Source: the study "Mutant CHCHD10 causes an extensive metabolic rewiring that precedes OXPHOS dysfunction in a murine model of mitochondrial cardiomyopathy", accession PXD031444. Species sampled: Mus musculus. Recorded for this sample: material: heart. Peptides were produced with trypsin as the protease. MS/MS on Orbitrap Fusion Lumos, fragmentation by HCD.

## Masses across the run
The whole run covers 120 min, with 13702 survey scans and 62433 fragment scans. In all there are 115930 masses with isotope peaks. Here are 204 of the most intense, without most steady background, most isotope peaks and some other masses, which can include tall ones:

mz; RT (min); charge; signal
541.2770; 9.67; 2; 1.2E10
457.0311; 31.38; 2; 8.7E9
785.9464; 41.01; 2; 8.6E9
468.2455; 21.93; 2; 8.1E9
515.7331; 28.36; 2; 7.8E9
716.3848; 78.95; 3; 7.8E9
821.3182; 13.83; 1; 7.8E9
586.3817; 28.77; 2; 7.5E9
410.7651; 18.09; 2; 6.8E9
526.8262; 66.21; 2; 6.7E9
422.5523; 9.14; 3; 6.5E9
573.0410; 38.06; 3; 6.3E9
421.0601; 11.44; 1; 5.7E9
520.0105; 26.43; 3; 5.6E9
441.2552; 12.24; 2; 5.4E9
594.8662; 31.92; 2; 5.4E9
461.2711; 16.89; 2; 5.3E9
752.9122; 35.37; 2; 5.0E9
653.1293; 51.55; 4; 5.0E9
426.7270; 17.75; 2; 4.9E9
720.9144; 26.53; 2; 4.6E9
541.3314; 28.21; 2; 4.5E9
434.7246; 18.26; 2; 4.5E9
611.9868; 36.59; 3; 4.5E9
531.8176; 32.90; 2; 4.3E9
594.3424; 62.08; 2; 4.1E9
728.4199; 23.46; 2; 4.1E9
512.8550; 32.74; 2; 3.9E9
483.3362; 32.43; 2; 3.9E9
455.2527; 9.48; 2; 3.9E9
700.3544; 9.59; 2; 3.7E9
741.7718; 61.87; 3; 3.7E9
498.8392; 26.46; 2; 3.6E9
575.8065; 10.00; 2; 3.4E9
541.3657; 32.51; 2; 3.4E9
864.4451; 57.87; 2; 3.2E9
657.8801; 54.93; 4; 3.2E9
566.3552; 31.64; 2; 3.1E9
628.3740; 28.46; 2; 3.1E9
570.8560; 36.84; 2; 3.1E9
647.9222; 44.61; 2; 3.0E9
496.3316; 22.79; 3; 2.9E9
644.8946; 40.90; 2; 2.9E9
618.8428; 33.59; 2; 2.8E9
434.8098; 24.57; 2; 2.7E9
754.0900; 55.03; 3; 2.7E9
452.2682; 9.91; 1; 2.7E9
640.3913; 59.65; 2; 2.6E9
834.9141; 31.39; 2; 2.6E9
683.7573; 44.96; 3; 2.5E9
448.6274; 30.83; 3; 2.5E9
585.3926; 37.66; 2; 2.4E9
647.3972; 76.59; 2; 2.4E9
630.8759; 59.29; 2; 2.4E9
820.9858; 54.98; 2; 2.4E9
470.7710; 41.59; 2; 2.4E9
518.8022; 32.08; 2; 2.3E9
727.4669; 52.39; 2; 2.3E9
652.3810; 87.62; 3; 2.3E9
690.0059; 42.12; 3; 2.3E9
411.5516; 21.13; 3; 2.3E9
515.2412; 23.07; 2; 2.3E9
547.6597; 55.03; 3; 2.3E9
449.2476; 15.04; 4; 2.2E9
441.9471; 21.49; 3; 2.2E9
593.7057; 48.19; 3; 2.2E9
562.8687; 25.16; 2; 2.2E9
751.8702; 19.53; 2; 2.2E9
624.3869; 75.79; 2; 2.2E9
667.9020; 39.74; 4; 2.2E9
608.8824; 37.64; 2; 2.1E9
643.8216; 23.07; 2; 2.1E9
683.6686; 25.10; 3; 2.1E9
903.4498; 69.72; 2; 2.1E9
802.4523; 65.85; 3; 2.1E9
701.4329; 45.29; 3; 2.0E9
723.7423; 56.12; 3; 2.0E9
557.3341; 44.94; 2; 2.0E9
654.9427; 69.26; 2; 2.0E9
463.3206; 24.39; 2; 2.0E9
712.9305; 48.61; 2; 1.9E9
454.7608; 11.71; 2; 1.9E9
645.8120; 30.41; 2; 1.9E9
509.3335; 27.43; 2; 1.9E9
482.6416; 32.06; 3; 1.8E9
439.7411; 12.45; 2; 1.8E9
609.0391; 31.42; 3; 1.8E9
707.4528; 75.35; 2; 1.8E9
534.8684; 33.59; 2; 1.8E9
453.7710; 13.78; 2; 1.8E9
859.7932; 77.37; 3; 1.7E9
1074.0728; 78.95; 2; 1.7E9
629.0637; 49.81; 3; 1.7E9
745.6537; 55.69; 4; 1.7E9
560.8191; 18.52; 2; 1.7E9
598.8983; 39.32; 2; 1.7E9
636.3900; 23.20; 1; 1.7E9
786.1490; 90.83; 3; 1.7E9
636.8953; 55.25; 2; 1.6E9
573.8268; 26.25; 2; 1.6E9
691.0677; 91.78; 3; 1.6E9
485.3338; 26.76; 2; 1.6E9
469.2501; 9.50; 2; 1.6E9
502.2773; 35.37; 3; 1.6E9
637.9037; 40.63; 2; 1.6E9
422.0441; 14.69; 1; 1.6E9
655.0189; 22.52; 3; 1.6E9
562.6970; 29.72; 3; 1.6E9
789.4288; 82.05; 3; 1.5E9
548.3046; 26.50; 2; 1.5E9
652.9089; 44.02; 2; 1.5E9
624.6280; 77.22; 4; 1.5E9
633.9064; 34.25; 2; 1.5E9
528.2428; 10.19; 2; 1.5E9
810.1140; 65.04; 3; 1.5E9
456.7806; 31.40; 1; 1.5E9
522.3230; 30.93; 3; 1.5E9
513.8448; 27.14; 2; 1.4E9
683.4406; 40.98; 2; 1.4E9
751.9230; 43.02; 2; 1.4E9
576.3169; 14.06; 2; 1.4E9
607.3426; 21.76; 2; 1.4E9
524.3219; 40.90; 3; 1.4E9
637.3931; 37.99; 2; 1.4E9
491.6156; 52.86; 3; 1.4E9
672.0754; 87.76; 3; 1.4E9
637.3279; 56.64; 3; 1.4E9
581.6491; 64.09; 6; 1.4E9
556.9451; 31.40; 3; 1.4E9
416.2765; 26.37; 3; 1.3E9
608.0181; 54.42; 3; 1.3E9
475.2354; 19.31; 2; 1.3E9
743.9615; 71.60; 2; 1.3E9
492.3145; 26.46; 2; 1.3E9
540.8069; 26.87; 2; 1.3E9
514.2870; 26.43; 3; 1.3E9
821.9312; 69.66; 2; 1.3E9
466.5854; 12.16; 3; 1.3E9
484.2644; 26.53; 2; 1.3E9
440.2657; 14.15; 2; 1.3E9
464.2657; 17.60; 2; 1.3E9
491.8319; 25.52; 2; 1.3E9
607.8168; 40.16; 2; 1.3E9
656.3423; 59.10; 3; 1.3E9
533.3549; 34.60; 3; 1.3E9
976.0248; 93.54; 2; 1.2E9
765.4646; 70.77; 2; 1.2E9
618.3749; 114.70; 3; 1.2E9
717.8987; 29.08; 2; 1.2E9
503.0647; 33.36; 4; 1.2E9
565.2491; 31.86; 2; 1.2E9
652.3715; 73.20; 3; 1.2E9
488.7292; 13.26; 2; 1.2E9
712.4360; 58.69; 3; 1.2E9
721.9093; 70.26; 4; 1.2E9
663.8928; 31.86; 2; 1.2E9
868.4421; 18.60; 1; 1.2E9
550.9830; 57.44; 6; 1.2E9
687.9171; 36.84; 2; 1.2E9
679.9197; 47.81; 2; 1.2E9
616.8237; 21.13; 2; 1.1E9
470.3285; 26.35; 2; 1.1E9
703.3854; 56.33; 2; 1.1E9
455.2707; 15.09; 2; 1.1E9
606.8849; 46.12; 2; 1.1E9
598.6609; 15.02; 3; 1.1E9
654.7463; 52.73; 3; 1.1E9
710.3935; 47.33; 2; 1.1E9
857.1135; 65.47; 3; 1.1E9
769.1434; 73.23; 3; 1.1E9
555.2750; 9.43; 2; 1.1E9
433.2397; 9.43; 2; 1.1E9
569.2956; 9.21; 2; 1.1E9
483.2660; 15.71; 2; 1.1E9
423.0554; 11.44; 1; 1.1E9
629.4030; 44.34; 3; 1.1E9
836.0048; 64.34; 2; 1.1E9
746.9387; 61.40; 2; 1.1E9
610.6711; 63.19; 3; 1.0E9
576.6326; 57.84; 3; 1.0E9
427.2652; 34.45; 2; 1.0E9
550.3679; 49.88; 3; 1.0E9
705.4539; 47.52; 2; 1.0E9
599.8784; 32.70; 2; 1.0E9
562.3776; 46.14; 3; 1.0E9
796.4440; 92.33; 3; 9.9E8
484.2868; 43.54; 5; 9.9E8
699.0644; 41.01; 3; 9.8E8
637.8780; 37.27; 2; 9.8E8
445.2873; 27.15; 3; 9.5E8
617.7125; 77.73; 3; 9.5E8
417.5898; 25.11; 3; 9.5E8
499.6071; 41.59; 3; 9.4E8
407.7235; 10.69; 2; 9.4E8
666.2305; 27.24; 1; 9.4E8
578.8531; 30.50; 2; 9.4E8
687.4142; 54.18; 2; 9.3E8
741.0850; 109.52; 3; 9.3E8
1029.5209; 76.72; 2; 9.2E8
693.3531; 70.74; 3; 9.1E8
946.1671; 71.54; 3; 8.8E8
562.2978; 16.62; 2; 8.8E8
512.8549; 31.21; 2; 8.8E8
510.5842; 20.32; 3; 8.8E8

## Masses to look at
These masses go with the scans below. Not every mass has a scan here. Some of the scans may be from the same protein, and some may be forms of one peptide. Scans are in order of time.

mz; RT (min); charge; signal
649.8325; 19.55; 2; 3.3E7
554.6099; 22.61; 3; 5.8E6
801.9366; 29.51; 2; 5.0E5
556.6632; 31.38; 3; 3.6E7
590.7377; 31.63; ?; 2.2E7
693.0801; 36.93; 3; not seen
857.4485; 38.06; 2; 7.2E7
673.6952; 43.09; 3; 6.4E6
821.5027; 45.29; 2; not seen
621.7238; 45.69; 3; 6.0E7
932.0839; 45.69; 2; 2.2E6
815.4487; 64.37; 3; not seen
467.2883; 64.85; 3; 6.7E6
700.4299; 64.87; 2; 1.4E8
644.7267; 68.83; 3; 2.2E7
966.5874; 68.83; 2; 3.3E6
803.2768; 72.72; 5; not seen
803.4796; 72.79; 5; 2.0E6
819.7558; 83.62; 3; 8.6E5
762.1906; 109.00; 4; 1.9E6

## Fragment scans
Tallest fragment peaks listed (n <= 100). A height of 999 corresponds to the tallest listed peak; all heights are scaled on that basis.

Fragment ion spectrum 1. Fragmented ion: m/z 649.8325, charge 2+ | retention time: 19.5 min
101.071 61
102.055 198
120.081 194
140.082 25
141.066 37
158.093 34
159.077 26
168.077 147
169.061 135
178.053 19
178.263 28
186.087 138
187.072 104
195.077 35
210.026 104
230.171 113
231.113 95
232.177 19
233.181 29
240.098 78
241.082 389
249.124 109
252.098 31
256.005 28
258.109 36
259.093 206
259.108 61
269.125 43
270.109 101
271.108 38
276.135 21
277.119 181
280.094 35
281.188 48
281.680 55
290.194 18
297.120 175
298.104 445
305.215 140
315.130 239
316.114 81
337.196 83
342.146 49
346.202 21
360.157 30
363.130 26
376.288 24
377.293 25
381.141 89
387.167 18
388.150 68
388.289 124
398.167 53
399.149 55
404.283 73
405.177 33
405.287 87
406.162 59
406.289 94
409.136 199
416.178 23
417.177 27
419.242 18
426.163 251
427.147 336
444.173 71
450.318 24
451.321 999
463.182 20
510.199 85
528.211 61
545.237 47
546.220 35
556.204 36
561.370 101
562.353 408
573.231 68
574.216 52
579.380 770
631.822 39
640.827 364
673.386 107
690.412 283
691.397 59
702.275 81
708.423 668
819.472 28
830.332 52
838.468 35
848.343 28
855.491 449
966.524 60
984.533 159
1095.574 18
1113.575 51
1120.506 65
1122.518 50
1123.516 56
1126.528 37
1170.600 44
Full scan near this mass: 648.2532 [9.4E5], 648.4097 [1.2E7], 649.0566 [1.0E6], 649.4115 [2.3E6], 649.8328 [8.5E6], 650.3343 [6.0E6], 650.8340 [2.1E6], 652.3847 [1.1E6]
Ranking:
1. QGEEFEQK[TMTpro] - 0.99
Protein: Adenylate kinase isoenzyme 1 (Ak1, Q9R0Y5)
Explained peaks: 451.321 [y1]; 579.380 [y2]; 708.423 [y3]; 855.491 [y4]; 298.104 [b3-NH3]; 562.353 [y2-NH3]; 241.082 [internal EE-H2O]; 640.827 [prec-H2O++]; 427.147 [b4-NH3]; 690.412 [y3-H2O]; 426.163 [b4-H2O]; 315.130 [b3]; 259.093 [internal EE]; 102.055 [E immonium]; 120.081 [F immonium]; 277.119 [internal EF]; 297.120 [b3-H2O]; 984.533 [y5]; 168.077 [b2-H2O]; 305.215 [whole tag]; 186.087 [b2]; 169.061 [b2-NH3]; 249.124 [internal EF-CO]; 187.072 [internal GE]; 561.370 [y2-H2O]; 316.114 [internal GEE]; 702.275 [b6-H2O]; 240.098 [internal EQ-H2O]; 444.173 [b4]; 388.150 [internal EEF-H2O]; 573.231 [b5-H2O]; 101.071 [a1]; 259.108 [internal EF-H2O]; 966.524 [y5-H2O]; 691.397 [y3-NH3]; 406.162 [internal EEF]; 830.332 [b7-H2O]; 574.216 [b5-NH3]; 1113.575 [y6]; 1170.600 [y7]; 258.109 [internal EQ]; 838.468 [y4-NH3]; 158.093 [a2]; 405.177 [internal FEQ]; 848.343 [b7]; 159.077 [internal GE-CO]; 416.178 [a4]; 463.182 [internal GEEF]; 1095.574 [y6-H2O]; 419.242 [y4-H2O++]; 387.167 [internal FEQ-H2O]

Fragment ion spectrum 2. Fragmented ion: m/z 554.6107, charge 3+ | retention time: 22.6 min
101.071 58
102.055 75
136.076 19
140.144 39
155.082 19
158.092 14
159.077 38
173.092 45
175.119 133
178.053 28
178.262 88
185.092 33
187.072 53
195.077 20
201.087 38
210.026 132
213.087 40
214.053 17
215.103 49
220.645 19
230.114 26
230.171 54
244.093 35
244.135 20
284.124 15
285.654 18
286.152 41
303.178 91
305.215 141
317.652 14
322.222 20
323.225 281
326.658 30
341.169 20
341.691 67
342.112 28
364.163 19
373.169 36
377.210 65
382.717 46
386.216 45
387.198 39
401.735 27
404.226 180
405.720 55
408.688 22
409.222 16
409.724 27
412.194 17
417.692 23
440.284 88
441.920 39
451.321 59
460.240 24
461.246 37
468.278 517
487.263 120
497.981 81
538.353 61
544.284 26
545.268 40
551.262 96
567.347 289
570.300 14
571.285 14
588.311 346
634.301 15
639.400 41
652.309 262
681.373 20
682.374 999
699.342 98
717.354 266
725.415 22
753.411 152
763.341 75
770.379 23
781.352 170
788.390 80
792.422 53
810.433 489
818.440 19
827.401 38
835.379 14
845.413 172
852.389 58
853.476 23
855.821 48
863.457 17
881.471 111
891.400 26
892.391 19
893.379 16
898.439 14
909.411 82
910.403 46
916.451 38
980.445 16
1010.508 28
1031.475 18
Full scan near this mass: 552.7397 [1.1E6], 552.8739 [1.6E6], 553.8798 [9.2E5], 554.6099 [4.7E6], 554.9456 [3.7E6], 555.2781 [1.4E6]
Ranking:
1. [TMTpro]-YVDAGAETM[Oxidation]TQR - 0.99
Protein: Adenylate kinase isoenzyme 1 (Ak1, Q9R0Y5)
Explained peaks: 682.374 [b3]; 468.278 [b1]; 810.433 [b5]; 588.311 [y5-CH4SO]; 567.347 [b2]; 717.354 [y6-CH4SO]; 652.309 [y5]; 404.226 [y3]; 845.413 [y8-CH4SO]; 781.352 [y6]; 753.411 [b4]; 305.215 [whole tag]; 175.119 [y1]; 487.263 [y4-CH4SO]; 881.471 [b6]; 551.262 [y4]; 303.178 [y2]; 440.284 [a1]; 909.411 [y8]; 788.390 [y7-CH4SO]; 102.055 [E immonium]; 763.341 [y6-H2O]; 101.071 [Q immonium]; 852.389 [y7]; 792.422 [b5-H2O]; 187.072 [internal DA]; 215.103 [internal VD]; 173.092 [internal AE-CO]; 386.216 [y3-H2O]; 286.152 [y2-NH3]; 387.198 [y3-NH3]; 201.087 [internal AE]; 159.077 [internal DA-CO]; 916.451 [y9-CH4SO]; 244.093 [internal DAG]; 326.658 [y5++]; 1010.508 [b7]; 891.400 [y8-H2O]; 230.114 [internal TQ]; 417.692 [y7-H2O++]; 853.476 [a6]; 725.415 [a4]; 892.391 [y8-NH3]; 136.076 [Y immonium]; 1031.475 [y10-CH4SO]; 863.457 [b6-H2O]; 980.445 [y9]; 634.301 [y5-H2O]; 158.092 [y1-NH3]; 317.652 [y5-H2O++]

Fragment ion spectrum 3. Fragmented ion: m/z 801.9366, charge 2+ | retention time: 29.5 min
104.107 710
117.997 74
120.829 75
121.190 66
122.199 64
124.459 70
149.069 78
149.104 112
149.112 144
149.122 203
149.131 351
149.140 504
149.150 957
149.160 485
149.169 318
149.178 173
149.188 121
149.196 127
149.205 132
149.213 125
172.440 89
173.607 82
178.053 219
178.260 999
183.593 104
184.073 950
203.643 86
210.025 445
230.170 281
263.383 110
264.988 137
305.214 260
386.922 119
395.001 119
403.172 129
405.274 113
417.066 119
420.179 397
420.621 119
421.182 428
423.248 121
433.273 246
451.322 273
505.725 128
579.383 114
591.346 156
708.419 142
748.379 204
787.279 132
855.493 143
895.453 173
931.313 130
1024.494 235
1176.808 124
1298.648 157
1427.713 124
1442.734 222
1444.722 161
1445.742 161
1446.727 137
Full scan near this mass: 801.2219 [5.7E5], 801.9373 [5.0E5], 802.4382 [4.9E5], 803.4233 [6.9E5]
Compared with scan 1, the neutral mass is about 304.21 Da heavier. Recurring here: scan 1's y1, y2, y3 and y4. Moved by the same mass: scan 1's b4 to 748.379.
Ranking:
1. [TMTpro]-QGEEFEQK[TMTpro] - 0.90
Protein: Adenylate kinase isoenzyme 1 (Ak1, Q9R0Y5)
Explained peaks: 451.322 [y1]; 305.214 [whole tag]; 433.273 [b1]; 1024.494 [b6]; 748.379 [b4]; 895.453 [b5]; 591.346 [a3]; 855.493 [y4]; 708.419 [y3]; 579.383 [y2]; 405.274 [a1]

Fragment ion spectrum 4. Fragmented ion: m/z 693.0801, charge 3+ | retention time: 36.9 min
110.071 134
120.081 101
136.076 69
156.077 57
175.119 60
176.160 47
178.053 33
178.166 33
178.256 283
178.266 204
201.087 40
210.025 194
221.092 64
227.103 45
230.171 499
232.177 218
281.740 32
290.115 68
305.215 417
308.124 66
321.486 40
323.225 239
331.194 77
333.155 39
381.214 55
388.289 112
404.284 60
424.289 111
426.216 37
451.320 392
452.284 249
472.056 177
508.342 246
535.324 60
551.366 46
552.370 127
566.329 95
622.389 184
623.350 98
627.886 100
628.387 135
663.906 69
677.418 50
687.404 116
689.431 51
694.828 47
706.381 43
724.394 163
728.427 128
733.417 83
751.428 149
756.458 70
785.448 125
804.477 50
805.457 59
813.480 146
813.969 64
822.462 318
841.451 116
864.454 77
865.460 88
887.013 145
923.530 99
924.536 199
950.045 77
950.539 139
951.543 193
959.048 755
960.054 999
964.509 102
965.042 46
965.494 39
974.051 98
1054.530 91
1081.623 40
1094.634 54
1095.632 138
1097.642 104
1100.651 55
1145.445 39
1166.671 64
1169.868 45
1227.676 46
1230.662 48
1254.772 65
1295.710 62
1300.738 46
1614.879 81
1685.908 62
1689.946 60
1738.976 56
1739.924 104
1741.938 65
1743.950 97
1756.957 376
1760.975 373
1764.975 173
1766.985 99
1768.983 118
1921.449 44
Ranking:
1. [TMTpro]-FNGTVK[TMTpro]AENGK[TMTpro] - 0.99
Protein: Glyceraldehyde-3-phosphate dehydrogenase (Gapdh, P16858)
Explained peaks: 305.215 [whole tag]; 451.320 [y1]; 822.462 [y5]; 452.284 [b1]; 508.342 [y2]; 622.389 [y3]; 724.394 [b4]; 751.428 [y4]; 813.480 [y10++]; 628.387 [b6++]; 728.427 [b8++]; 785.448 [b9++]; 687.404 [prec-NH3+++]; 424.289 [a1]; 120.081 [F immonium]; 627.886 [y6++]; 623.350 [b3]; 566.329 [b2]; 733.417 [y4-H2O]; 756.458 [y9++]; 663.906 [b7++]; 1254.772 [y6]; 813.969 [b10++]; 805.457 [b5-H2O]; 804.477 [y10-H2O++]; 677.418 [y7++]; 706.381 [b4-H2O]

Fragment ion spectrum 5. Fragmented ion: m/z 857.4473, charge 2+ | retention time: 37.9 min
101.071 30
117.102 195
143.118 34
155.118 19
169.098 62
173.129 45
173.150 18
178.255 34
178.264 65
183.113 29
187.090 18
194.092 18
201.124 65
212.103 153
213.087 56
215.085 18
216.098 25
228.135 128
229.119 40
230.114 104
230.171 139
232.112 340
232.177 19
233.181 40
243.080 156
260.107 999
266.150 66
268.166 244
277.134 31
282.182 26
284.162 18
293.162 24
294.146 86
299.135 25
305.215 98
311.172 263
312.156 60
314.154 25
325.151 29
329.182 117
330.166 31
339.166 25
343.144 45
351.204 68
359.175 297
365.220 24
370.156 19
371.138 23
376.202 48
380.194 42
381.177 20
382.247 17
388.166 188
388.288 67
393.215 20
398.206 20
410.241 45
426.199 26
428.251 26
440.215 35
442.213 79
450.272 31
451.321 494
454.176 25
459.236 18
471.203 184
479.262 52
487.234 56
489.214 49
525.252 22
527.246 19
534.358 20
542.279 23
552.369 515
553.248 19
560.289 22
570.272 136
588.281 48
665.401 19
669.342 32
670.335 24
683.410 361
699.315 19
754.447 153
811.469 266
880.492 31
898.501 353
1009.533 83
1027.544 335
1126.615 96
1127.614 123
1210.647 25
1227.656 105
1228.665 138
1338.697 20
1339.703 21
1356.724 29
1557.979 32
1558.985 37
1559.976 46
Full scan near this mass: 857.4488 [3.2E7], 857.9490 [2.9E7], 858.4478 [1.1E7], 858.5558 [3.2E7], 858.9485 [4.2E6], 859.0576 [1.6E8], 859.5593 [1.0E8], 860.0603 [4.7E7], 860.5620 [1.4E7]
Ranking: no confident match

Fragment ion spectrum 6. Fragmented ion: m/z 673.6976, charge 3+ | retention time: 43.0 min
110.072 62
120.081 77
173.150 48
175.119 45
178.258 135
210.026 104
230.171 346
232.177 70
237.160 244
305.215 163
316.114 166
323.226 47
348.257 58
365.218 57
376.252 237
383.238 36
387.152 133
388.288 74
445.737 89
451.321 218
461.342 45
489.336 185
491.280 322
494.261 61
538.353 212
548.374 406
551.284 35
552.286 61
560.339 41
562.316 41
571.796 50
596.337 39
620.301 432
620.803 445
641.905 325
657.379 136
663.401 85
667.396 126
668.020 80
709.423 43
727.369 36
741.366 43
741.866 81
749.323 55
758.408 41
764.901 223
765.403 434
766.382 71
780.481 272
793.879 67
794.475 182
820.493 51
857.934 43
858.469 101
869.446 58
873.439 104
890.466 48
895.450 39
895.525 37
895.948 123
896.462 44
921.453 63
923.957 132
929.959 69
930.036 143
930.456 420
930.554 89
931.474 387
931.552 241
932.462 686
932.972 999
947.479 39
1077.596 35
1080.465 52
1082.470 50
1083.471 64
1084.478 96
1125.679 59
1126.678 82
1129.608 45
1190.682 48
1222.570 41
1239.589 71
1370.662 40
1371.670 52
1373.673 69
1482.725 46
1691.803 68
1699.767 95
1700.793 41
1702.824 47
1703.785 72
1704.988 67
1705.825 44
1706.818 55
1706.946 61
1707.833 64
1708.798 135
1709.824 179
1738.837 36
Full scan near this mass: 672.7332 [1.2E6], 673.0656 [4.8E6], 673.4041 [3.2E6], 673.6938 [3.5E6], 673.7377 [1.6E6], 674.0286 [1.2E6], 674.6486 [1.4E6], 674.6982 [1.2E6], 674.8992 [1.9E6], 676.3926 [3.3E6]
Ranking:
1. [TMTpro]-ADAGRDFSDIESK[TMTpro] - 0.99
Protein: Lipoprotein lipase (Lpl, P11152)
Explained peaks: 620.803 [b9++ isotope]; 620.301 [b9++]; 491.280 [b2]; 780.481 [y4]; 376.252 [b1]; 764.901 [y11++]; 451.321 [y1]; 538.353 [y2]; 305.215 [whole tag]; 667.396 [y3]; 873.439 [b6-NH3]; 445.737 [b6++]; 668.020 [prec-NH3+++]; 120.081 [F immonium]; 1239.589 [b9]; 348.257 [a1]; 890.466 [b6]; 1129.608 [y7]; 741.366 [b11++]; 758.408 [b5-NH3]; 562.316 [b3]; 1222.570 [b9-NH3]

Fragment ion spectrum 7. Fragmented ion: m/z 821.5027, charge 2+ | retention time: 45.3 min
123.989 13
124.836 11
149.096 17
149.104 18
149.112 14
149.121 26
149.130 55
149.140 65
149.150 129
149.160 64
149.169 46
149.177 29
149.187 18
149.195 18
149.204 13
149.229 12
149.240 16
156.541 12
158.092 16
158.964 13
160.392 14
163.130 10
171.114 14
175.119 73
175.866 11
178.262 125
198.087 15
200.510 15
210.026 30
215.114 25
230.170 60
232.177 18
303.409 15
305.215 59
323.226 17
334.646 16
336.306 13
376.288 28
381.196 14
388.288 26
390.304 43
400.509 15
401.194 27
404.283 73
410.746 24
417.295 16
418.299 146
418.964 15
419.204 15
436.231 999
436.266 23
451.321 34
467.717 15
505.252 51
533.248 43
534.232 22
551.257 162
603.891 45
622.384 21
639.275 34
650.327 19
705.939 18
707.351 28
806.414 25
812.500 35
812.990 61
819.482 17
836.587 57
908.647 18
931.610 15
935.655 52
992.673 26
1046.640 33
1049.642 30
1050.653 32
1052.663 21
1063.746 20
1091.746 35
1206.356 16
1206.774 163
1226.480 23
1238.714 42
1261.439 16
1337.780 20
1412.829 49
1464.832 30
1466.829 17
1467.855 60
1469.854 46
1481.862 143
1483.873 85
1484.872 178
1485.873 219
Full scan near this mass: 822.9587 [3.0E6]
Ranking:
1. [TMTpro]-VK[TMTpro]VGVN[Deamidated]GFGR - 0.99
Protein: Glyceraldehyde-3-phosphate dehydrogenase (Gapdh, P16858)
Explained peaks: 436.231 [y4]; 1206.774 [b6]; 551.257 [y5]; 175.119 [y1]; 404.283 [b1]; 812.990 [prec-NH3++]; 305.215 [whole tag]; 836.587 [b2]; 935.655 [b3]; 603.891 [b6++]; 1238.714 [y9]; 1091.746 [b5]; 812.500 [prec-H2O++]; 707.351 [y7]; 376.288 [a1]; 992.673 [b4]; 806.414 [y8]; 215.114 [y2-NH3]; 534.232 [y5-NH3]; 1063.746 [a5]; 650.327 [y6]; 705.939 [b8++]; 158.092 [y1-NH3]; 419.204 [y4-NH3]

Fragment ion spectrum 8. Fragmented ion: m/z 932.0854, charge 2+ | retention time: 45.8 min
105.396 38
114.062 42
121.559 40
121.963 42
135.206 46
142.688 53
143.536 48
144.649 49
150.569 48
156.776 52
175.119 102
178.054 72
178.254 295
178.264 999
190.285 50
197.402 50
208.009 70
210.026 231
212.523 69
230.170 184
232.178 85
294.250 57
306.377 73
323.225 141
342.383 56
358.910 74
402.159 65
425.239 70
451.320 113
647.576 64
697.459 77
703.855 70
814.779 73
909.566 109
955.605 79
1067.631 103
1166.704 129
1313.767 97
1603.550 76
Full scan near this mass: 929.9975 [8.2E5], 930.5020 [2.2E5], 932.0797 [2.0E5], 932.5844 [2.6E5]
Ranking:
1. [TMTpro]-GK[TMTpro]DSAVFVK[TMTpro] - 0.98
Protein: Lipoprotein lipase (Lpl, P11152)
Explained peaks: 1166.704 [b6]; 451.320 [y1]; 909.566 [b3]; 1067.631 [b5]; 1313.767 [b7]; 697.459 [y3]

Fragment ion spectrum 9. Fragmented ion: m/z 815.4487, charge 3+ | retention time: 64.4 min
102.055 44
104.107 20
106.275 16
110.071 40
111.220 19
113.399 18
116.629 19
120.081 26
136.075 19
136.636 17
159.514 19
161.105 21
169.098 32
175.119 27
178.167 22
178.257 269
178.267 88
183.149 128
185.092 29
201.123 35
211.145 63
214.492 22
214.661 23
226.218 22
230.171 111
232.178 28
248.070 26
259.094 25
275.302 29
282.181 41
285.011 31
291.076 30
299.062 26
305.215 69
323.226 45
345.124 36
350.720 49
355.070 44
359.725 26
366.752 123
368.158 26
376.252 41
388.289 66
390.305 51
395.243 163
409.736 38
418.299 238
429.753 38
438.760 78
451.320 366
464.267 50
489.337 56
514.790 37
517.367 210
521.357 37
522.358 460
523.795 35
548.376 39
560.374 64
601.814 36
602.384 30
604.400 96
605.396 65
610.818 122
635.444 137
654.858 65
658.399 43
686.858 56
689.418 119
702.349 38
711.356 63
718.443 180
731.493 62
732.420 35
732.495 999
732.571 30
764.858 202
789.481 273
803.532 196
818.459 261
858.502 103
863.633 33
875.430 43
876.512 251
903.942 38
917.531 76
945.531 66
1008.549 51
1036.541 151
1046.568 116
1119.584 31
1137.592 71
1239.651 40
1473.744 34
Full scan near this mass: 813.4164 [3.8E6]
Ranking:
1. [TMTpro]-IVSNASC[Carbamidomethyl]TTNC[Carbamidomethyl]LSPLAK[TMTpro] - 0.90
Protein: a variant or close relative of Glyceraldehyde-3-phosphate dehydrogenase (Gapdh, P16858)
Explained peaks: 732.495 [y4]; 522.358 [y2]; 451.320 [y1]; 789.481 [b5]; 876.512 [b6]; 418.299 [b1]; 517.367 [b2]; 718.443 [b4]; 1036.541 [b7]; 635.444 [y3]; 183.149 [internal PL-CO]; 366.752 [y4++]; 858.502 [b6-H2O]; 604.400 [b3]; 1137.592 [b8]; 305.215 [whole tag]; 211.145 [internal PL]; 1008.549 [a7]; 390.305 [a1]; 282.181 [internal PLA]; 201.123 [internal LS]; 1119.584 [b8-H2O]; 185.092 [internal SP]; 248.070 [internal SC[Carbamidomethyl]]

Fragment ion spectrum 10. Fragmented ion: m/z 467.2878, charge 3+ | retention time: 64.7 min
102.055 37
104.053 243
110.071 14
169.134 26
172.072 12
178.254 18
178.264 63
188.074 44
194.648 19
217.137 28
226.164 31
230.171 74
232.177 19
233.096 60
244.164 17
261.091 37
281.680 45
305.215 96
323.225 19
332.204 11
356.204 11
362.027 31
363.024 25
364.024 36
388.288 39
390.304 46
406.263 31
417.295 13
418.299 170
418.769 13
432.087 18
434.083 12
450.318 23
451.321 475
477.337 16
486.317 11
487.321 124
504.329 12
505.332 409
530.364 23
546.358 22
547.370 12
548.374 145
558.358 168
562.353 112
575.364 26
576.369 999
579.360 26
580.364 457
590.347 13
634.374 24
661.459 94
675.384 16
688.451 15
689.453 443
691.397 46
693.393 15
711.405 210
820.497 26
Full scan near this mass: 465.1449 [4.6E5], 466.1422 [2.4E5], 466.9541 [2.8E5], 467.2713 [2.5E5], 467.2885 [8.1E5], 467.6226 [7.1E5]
Ranking:
1. [TMTpro]-LSAIMEK[TMTpro] - 0.99
Protein: Adenylate kinase isoenzyme 1 (Ak1, Q9R0Y5)
Explained peaks: 576.369 [b3]; 451.321 [y1]; 580.364 [y2]; 689.453 [b4]; 505.332 [b2]; 104.053 [M immonium]; 711.405 [y3]; 418.299 [b1]; 558.358 [b3-H2O]; 548.374 [a3]; 487.321 [b2-H2O]; 562.353 [y2-H2O]; 305.215 [whole tag]; 661.459 [a4]; 233.096 [internal ME-CO]; 390.304 [a1]; 281.680 [y2-H2O++]; 102.055 [E immonium]; 261.091 [internal ME]; 226.164 [y1++]; 820.497 [b5]; 477.337 [a2]; 693.393 [y3-H2O]; 356.204 [y3++]

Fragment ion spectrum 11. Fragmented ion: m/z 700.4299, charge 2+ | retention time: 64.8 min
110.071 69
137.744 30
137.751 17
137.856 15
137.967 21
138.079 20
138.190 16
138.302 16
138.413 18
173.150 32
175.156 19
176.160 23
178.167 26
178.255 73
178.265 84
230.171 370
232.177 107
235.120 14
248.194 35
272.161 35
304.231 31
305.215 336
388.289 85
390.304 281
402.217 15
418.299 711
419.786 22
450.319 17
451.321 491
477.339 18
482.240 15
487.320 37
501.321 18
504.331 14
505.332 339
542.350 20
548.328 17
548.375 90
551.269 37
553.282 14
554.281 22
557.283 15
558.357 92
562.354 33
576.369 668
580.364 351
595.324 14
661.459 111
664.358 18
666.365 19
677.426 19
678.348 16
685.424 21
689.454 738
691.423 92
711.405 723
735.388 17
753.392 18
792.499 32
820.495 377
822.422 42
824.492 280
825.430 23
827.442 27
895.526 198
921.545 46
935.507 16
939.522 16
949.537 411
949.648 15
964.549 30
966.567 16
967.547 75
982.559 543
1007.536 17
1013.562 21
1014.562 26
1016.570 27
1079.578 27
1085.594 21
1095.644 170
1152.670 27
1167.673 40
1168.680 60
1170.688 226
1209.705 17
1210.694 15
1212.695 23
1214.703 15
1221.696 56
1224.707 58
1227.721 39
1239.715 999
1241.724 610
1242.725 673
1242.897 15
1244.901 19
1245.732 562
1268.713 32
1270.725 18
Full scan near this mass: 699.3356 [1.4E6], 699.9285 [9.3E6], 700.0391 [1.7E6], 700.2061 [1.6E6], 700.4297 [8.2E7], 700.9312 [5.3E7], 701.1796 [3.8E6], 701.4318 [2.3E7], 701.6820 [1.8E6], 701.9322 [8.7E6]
The same neutral mass as scan 10, at another charge and at about the same time. Shared peaks include that scan's b1, b2, b3, b4, b5, y1, y2 and y3.
Ranking:
1. [TMTpro]-LSAIMEK[TMTpro] - 0.99
Protein: Adenylate kinase isoenzyme 1 (Ak1, Q9R0Y5)
Explained peaks: 689.454 [b4]; 711.405 [y3]; 418.299 [b1]; 576.369 [b3]; 982.559 [y6]; 451.321 [y1]; 949.537 [b6]; 820.495 [b5]; 580.364 [y2]; 505.332 [b2]; 305.215 [whole tag]; 390.304 [a1]; 824.492 [y4]; 895.526 [y5]; 661.459 [a4]; 691.423 [prec-H2O++]; 558.357 [b3-H2O]; 548.375 [a3]; 921.545 [a6]; 487.320 [b2-H2O]; 272.161 [internal SAI]; 562.354 [y2-H2O]; 792.499 [a5]; 964.549 [y6-H2O]; 477.339 [a2]

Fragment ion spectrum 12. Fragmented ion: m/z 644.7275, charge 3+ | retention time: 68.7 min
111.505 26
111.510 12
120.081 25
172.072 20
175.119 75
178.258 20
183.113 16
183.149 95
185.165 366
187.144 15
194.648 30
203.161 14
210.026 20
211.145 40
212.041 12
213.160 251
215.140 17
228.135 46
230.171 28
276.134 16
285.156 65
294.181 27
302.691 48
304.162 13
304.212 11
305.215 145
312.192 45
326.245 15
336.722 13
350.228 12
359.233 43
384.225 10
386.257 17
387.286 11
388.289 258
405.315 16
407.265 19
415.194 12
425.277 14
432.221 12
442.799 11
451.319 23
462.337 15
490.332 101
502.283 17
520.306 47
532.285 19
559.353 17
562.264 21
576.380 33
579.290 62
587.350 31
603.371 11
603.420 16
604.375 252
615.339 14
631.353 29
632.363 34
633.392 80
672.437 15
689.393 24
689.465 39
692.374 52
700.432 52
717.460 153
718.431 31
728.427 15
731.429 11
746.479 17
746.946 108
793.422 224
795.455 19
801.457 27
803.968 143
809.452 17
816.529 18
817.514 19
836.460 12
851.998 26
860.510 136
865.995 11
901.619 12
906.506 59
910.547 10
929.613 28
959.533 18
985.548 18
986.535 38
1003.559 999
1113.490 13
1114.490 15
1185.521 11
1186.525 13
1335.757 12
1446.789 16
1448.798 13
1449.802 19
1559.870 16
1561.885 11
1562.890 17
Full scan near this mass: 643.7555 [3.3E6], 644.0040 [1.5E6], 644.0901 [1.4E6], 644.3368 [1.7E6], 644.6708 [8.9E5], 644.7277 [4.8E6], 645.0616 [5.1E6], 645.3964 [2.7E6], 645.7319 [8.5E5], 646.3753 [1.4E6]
Ranking:
1. LVINGK[TMTpro]PITIFQER - 0.99
Protein: Glyceraldehyde-3-phosphate dehydrogenase (Gapdh, P16858)
Explained peaks: 1003.559 [y8]; 185.165 [a2]; 604.375 [internal NGK[TMTpro]]; 213.160 [b2]; 793.422 [y6]; 717.460 [internal INGK[TMTpro]]; 305.215 [whole tag]; 803.968 [y11++]; 860.510 [y12++]; 746.946 [y10++]; 490.332 [internal GK[TMTpro]]; 183.149 [internal PI-CO]; 175.119 [y1]; 285.156 [internal ING]; 579.290 [y4]; 906.506 [y7]; 692.374 [y5]; 228.135 [internal IN]; 312.192 [internal PIT]; 211.145 [internal PI]; 986.535 [y8-NH3]; 718.431 [y9++]; 929.613 [b6]; 294.181 [internal PIT-H2O]; 851.998 [y12-NH3++]; 120.081 [F immonium]; 562.264 [y4-NH3]; 172.072 [internal NG]; 795.455 [y11-NH3++]; 985.548 [y8-H2O]; 502.283 [y8++]; 215.140 [internal IT]; 276.134 [internal FQ]; 462.337 [internal GK[TMTpro]-CO]; 187.144 [internal IT-CO]; 326.245 [b3]; 425.277 [internal PITI]; 304.162 [y2]; 415.194 [y3-NH3]; 432.221 [y3]; 901.619 [a6]; 384.225 [internal VING]

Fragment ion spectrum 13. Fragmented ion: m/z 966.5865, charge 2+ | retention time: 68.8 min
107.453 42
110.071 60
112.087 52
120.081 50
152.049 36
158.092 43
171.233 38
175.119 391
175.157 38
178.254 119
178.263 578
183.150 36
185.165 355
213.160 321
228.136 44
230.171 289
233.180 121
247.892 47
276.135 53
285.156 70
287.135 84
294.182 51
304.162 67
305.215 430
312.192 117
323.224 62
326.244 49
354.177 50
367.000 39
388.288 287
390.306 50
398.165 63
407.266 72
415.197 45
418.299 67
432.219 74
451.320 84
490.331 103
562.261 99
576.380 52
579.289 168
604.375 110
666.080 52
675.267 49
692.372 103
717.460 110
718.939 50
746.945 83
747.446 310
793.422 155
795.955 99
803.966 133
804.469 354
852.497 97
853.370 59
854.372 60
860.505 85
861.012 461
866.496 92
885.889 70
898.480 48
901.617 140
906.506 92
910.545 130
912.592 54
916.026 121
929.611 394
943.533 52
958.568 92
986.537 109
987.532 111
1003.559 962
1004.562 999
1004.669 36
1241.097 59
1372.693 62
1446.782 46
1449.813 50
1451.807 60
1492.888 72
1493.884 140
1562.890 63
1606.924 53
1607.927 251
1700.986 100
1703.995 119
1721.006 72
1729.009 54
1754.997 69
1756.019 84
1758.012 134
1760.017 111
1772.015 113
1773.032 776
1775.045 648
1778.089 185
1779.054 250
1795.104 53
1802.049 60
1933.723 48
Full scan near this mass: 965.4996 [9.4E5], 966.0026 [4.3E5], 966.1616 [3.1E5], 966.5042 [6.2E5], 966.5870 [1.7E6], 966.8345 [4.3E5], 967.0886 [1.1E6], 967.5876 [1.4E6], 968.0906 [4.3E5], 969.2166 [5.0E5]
The same neutral mass as scan 12, in a different charge state and at about the same time. Shared peaks include that scan's y4, y5, y6, y7, y8, y10++, y11++ and y12++.
Ranking:
1. LVINGK[TMTpro]PITIFQER - 0.99
Protein: Glyceraldehyde-3-phosphate dehydrogenase (Gapdh, P16858)
Explained peaks: 1004.562 [y8 isotope]; 1003.559 [y8]; 305.215 [whole tag]; 929.611 [b6]; 175.119 [y1]; 185.165 [a2]; 213.160 [b2]; 579.289 [y4]; 793.422 [y6]; 901.617 [a6]; 803.966 [y11++]; 312.192 [internal PIT]; 987.532 [y8-NH3 isotope]; 717.460 [internal INGK[TMTpro]]; 604.375 [internal NGK[TMTpro]]; 986.537 [y8-NH3]; 692.372 [y5]; 562.261 [y4-NH3]; 906.506 [y7]; 860.505 [y12++]; 287.135 [y2-NH3]; 746.945 [y10++]; 432.219 [y3]; 1492.888 [y10]; 285.156 [internal ING]; 304.162 [y2]; 1802.049 [y13-NH3]; 912.592 [b6-NH3]; 1606.924 [y11]; 112.087 [R-NH3 immonium]; 294.182 [internal PIT-H2O]; 120.081 [F immonium]; 326.244 [b3]; 415.197 [y3-NH3]; 158.092 [y1-NH3]

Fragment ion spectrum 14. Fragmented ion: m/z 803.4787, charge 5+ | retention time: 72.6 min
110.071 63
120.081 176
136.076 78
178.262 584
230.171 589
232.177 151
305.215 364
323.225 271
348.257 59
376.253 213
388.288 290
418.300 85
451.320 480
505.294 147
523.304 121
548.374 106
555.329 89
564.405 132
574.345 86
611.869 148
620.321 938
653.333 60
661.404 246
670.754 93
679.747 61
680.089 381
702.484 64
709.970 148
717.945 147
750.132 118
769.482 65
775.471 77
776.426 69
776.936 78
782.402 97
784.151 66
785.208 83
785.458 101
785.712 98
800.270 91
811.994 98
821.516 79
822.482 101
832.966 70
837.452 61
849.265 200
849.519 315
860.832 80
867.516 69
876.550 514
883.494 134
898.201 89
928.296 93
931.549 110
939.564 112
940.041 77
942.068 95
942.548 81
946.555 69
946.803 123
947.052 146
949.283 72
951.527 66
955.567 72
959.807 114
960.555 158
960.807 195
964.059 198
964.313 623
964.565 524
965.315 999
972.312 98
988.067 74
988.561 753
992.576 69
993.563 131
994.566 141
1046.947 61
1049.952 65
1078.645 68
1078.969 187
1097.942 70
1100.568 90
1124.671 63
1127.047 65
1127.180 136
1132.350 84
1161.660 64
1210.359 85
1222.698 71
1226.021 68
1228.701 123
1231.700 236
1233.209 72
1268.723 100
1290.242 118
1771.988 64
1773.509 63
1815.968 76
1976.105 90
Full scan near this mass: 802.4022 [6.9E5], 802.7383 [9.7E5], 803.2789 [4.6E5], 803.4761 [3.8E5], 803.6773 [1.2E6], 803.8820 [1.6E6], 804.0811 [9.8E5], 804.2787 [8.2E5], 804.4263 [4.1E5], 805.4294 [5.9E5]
Ranking:
1. [TMTpro]-AEN[Deamidated]GK[TMTpro]LVINGK[TMTpro]PITIFQERDPTNIK[TMTpro] - 0.99
Protein: Glyceraldehyde-3-phosphate dehydrogenase (Gapdh, P16858)
Explained peaks: 620.321 [b3]; 988.561 [y14++]; 876.550 [y5]; 451.320 [y1]; 680.089 [b11+++]; 305.215 [whole tag]; 661.404 [b7++]; 376.253 [b1]; 1078.969 [b21+++]; 120.081 [F immonium]; 611.869 [b6++]; 505.294 [b2]; 717.945 [b8++]; 883.494 [y12++]; 564.405 [y2]; 1290.242 [y17++]; 750.132 [b13+++]; 822.482 [y16+++]; 1976.105 [y14]; 555.329 [b5++]; 898.201 [y18+++]; 574.345 [y7++]; 821.516 [b15+++]; 940.041 [y13++]; 1233.209 [y16++]; 832.966 [y11++]; 776.426 [y10++]; 702.484 [internal GK[TMTpro]LV]; 1773.509 [b24-NH3++]; 348.257 [a1]

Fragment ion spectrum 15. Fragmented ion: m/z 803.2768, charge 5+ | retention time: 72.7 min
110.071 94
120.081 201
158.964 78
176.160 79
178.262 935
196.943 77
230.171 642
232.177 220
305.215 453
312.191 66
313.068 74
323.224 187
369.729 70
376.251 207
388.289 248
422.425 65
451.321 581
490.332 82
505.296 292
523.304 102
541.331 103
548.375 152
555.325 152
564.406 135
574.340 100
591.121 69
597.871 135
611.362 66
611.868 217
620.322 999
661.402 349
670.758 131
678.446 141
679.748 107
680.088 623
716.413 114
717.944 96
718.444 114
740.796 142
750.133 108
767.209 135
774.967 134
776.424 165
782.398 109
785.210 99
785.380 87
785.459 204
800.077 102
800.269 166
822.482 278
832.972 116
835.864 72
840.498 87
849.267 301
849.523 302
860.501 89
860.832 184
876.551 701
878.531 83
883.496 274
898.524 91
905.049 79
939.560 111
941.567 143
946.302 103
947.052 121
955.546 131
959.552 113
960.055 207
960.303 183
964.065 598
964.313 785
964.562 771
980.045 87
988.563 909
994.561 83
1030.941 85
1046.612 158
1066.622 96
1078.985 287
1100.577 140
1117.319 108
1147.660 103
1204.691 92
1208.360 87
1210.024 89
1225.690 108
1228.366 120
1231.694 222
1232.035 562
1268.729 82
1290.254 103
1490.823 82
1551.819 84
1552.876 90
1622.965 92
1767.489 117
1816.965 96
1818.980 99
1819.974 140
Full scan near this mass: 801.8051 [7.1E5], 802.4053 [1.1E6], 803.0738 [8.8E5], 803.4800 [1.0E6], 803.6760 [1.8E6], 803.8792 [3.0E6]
Relative to scan 14, the neutral mass is about 1.01 Da lighter. Recurring here: scan 14's y5, y7++, y10++, y11++, y12++, y14++, y16+++ and y17++. Moved by the same mass, divided by the ion's charge: that scan's b11+++ to 679.748.
Ranking:
1. [TMTpro]-AENGK[TMTpro]LVINGK[TMTpro]PITIFQERDPTNIK[TMTpro] - 0.90
Protein: Glyceraldehyde-3-phosphate dehydrogenase (Gapdh, P16858)
Explained peaks: 988.563 [y14++]; 876.551 [y5]; 451.321 [y1]; 305.215 [whole tag]; 505.296 [b2]; 822.482 [y16+++]; 883.496 [y12++]; 376.251 [b1]; 120.081 [F immonium]; 860.832 [y17+++ isotope]; 776.424 [y10++]; 678.446 [y3]; 564.406 [y2]; 832.972 [y11++]; 679.748 [b11+++]; 1290.254 [y17++]; 1147.660 [y7]; 574.340 [y7++]; 1204.691 [y15++]; 860.501 [y17+++]; 980.045 [y14-NH3++]; 1551.819 [y10]; 312.191 [internal PIT]

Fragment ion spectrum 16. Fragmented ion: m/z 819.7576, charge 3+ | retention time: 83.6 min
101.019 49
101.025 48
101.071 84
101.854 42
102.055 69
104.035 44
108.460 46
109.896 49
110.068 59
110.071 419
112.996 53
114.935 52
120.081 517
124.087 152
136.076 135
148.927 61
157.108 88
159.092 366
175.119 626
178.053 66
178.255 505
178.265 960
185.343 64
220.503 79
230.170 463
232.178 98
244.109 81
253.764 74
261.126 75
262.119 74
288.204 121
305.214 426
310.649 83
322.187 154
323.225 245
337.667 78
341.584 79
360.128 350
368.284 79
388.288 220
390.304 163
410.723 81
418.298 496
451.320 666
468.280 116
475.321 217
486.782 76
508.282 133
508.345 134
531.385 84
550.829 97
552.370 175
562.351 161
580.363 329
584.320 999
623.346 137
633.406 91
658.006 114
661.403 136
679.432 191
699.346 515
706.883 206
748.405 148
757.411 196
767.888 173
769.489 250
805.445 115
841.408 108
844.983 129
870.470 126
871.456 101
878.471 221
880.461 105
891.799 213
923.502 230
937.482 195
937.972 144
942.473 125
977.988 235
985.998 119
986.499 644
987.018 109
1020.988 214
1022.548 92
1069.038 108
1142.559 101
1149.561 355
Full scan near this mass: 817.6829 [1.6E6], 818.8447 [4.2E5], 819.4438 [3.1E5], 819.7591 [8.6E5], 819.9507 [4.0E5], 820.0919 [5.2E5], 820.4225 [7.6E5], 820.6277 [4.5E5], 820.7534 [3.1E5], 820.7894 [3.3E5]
Ranking:
1. [TMTpro]-LGWFDC[Carbamidomethyl]QK[TMTpro]DDYVFR - 0.99
Protein: Exportin-7 (Xpo7, Q9EPK7)
Explained peaks: 584.320 [y4]; 175.119 [y1]; 120.081 [F immonium]; 699.346 [y5]; 418.298 [b1]; 305.214 [whole tag]; 159.092 [W immonium]; 923.502 [b5]; 475.321 [b2]; 937.482 [b10++]; 767.888 [y9++]; 390.304 [a1]; 322.187 [y2]; 661.403 [b3]; 136.076 [Y immonium]; 871.456 [b9-NH3++]; 633.406 [a3]; 157.108 [y1-H2O]; 101.071 [Q immonium]

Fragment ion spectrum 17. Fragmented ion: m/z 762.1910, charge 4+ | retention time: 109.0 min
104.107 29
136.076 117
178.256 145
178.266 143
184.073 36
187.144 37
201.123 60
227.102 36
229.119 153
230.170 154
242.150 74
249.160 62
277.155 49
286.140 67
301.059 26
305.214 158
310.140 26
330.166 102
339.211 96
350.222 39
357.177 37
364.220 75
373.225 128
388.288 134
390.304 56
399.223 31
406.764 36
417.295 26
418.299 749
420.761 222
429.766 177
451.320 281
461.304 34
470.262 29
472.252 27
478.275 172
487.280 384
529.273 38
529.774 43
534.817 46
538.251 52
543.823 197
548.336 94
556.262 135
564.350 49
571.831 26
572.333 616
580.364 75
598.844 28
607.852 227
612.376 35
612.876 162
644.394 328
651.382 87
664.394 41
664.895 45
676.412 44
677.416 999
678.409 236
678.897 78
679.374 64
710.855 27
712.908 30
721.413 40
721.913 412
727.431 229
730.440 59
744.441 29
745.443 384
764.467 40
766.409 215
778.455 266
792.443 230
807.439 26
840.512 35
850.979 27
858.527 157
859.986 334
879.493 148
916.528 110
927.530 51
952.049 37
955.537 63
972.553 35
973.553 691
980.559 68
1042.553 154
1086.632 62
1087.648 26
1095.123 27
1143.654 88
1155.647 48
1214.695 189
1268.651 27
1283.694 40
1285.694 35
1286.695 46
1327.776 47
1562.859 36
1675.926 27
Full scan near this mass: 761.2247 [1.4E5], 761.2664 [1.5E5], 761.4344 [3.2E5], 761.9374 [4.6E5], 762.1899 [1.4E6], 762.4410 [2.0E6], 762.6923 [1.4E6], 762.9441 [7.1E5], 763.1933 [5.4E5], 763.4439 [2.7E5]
Ranking:
1. [TMTpro]-LPETIDLGALYLSMK[TMTpro]DPEK[TMTpro] - 0.99
Protein: Pleckstrin (Plek, Q9JHK5)
Explained peaks: 677.416 [y3]; 418.299 [b1]; 973.553 [b6]; 721.913 [y7++]; 745.443 [b4]; 859.986 [y9++]; 644.394 [b3]; 451.320 [y1]; 778.455 [y8++]; 792.443 [y4]; 727.431 [b4-H2O]; 766.409 [internal SMK[TMTpro]D]; 1214.695 [b9]; 612.876 [y5++]; 305.214 [whole tag]; 858.527 [b5]; 229.119 [internal ID]; 556.262 [internal PETID]; 136.076 [Y immonium]; 916.528 [y10++]; 330.166 [internal TID]; 339.211 [y3++]; 548.336 [internal K[TMTpro]D]; 1143.654 [b8]; 651.382 [internal SMK[TMTpro]]; 580.364 [y2]; 242.150 [internal LGA]; 980.559 [y12++]; 286.140 [internal DLG]; 679.374 [internal MK[TMTpro]D]; 955.537 [b6-H2O]; 1086.632 [b7]; 249.160 [internal LY-CO]; 201.123 [internal LS]; 390.304 [a1]; 564.350 [internal MK[TMTpro]]; 277.155 [internal LY]; 1327.776 [b10]; 764.467 [internal LSMK[TMTpro]]; 357.177 [internal DLGA]; 952.049 [y11++]; 227.102 [internal PE]; 840.512 [b5-H2O]; 399.223 [internal IDLG]; 712.908 [y7-H2O++]; 850.979 [y9-H2O++]

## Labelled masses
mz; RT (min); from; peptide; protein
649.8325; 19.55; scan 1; QGEEFEQK[TMTpro]; Ak1
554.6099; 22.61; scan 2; [TMTpro]-YVDAGAETM[Oxidation]TQR; Ak1
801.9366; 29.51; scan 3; [TMTpro]-QGEEFEQK[TMTpro]; Ak1
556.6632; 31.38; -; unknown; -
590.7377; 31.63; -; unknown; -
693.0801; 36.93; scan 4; [TMTpro]-FNGTVK[TMTpro]AENGK[TMTpro]; Gapdh
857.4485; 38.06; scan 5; unknown; -
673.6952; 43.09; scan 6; [TMTpro]-ADAGRDFSDIESK[TMTpro]; Lpl
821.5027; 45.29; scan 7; [TMTpro]-VK[TMTpro]VGVN[Deamidated]GFGR; Gapdh
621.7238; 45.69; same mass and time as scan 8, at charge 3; [TMTpro]-GK[TMTpro]DSAVFVK[TMTpro]; Lpl
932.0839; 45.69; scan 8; [TMTpro]-GK[TMTpro]DSAVFVK[TMTpro]; Lpl
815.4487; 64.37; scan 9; [TMTpro]-IVSNASC[Carbamidomethyl]TTNC[Carbamidomethyl]LSPLAK[TMTpro]; a variant or close relative of Gapdh
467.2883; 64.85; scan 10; [TMTpro]-LSAIMEK[TMTpro]; Ak1
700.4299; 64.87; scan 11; [TMTpro]-LSAIMEK[TMTpro]; Ak1
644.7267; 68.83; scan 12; LVINGK[TMTpro]PITIFQER; Gapdh
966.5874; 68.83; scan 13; LVINGK[TMTpro]PITIFQER; Gapdh
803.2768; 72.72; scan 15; [TMTpro]-AENGK[TMTpro]LVINGK[TMTpro]PITIFQERDPTNIK[TMTpro]; Gapdh
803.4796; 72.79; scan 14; [TMTpro]-AEN[Deamidated]GK[TMTpro]LVINGK[TMTpro]PITIFQERDPTNIK[TMTpro]; Gapdh
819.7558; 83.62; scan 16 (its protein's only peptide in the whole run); [TMTpro]-LGWFDC[Carbamidomethyl]QK[TMTpro]DDYVFR; Xpo7 (rests on one peptide)
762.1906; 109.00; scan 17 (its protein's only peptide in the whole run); [TMTpro]-LPETIDLGALYLSMK[TMTpro]DPEK[TMTpro]; Plek (rests on one peptide)

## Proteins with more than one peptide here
- Scans 1, 2, 3, 10 and 11: 3 peptides of Adenylate kinase isoenzyme 1 (Ak1, Q9R0Y5). These scans cover residues 57-63, 101-108 and 117-128 of its 194 residues.
- Scans 4, 7, 9, 12, 13, 14 and 15: 5 peptides of Glyceraldehyde-3-phosphate dehydrogenase (Gapdh, P16858) or of its close relatives.
- Scans 6 and 8: 2 peptides of Lipoprotein lipase (Lpl, P11152). These scans cover residues 28-40 and 456-464 of its 474 residues.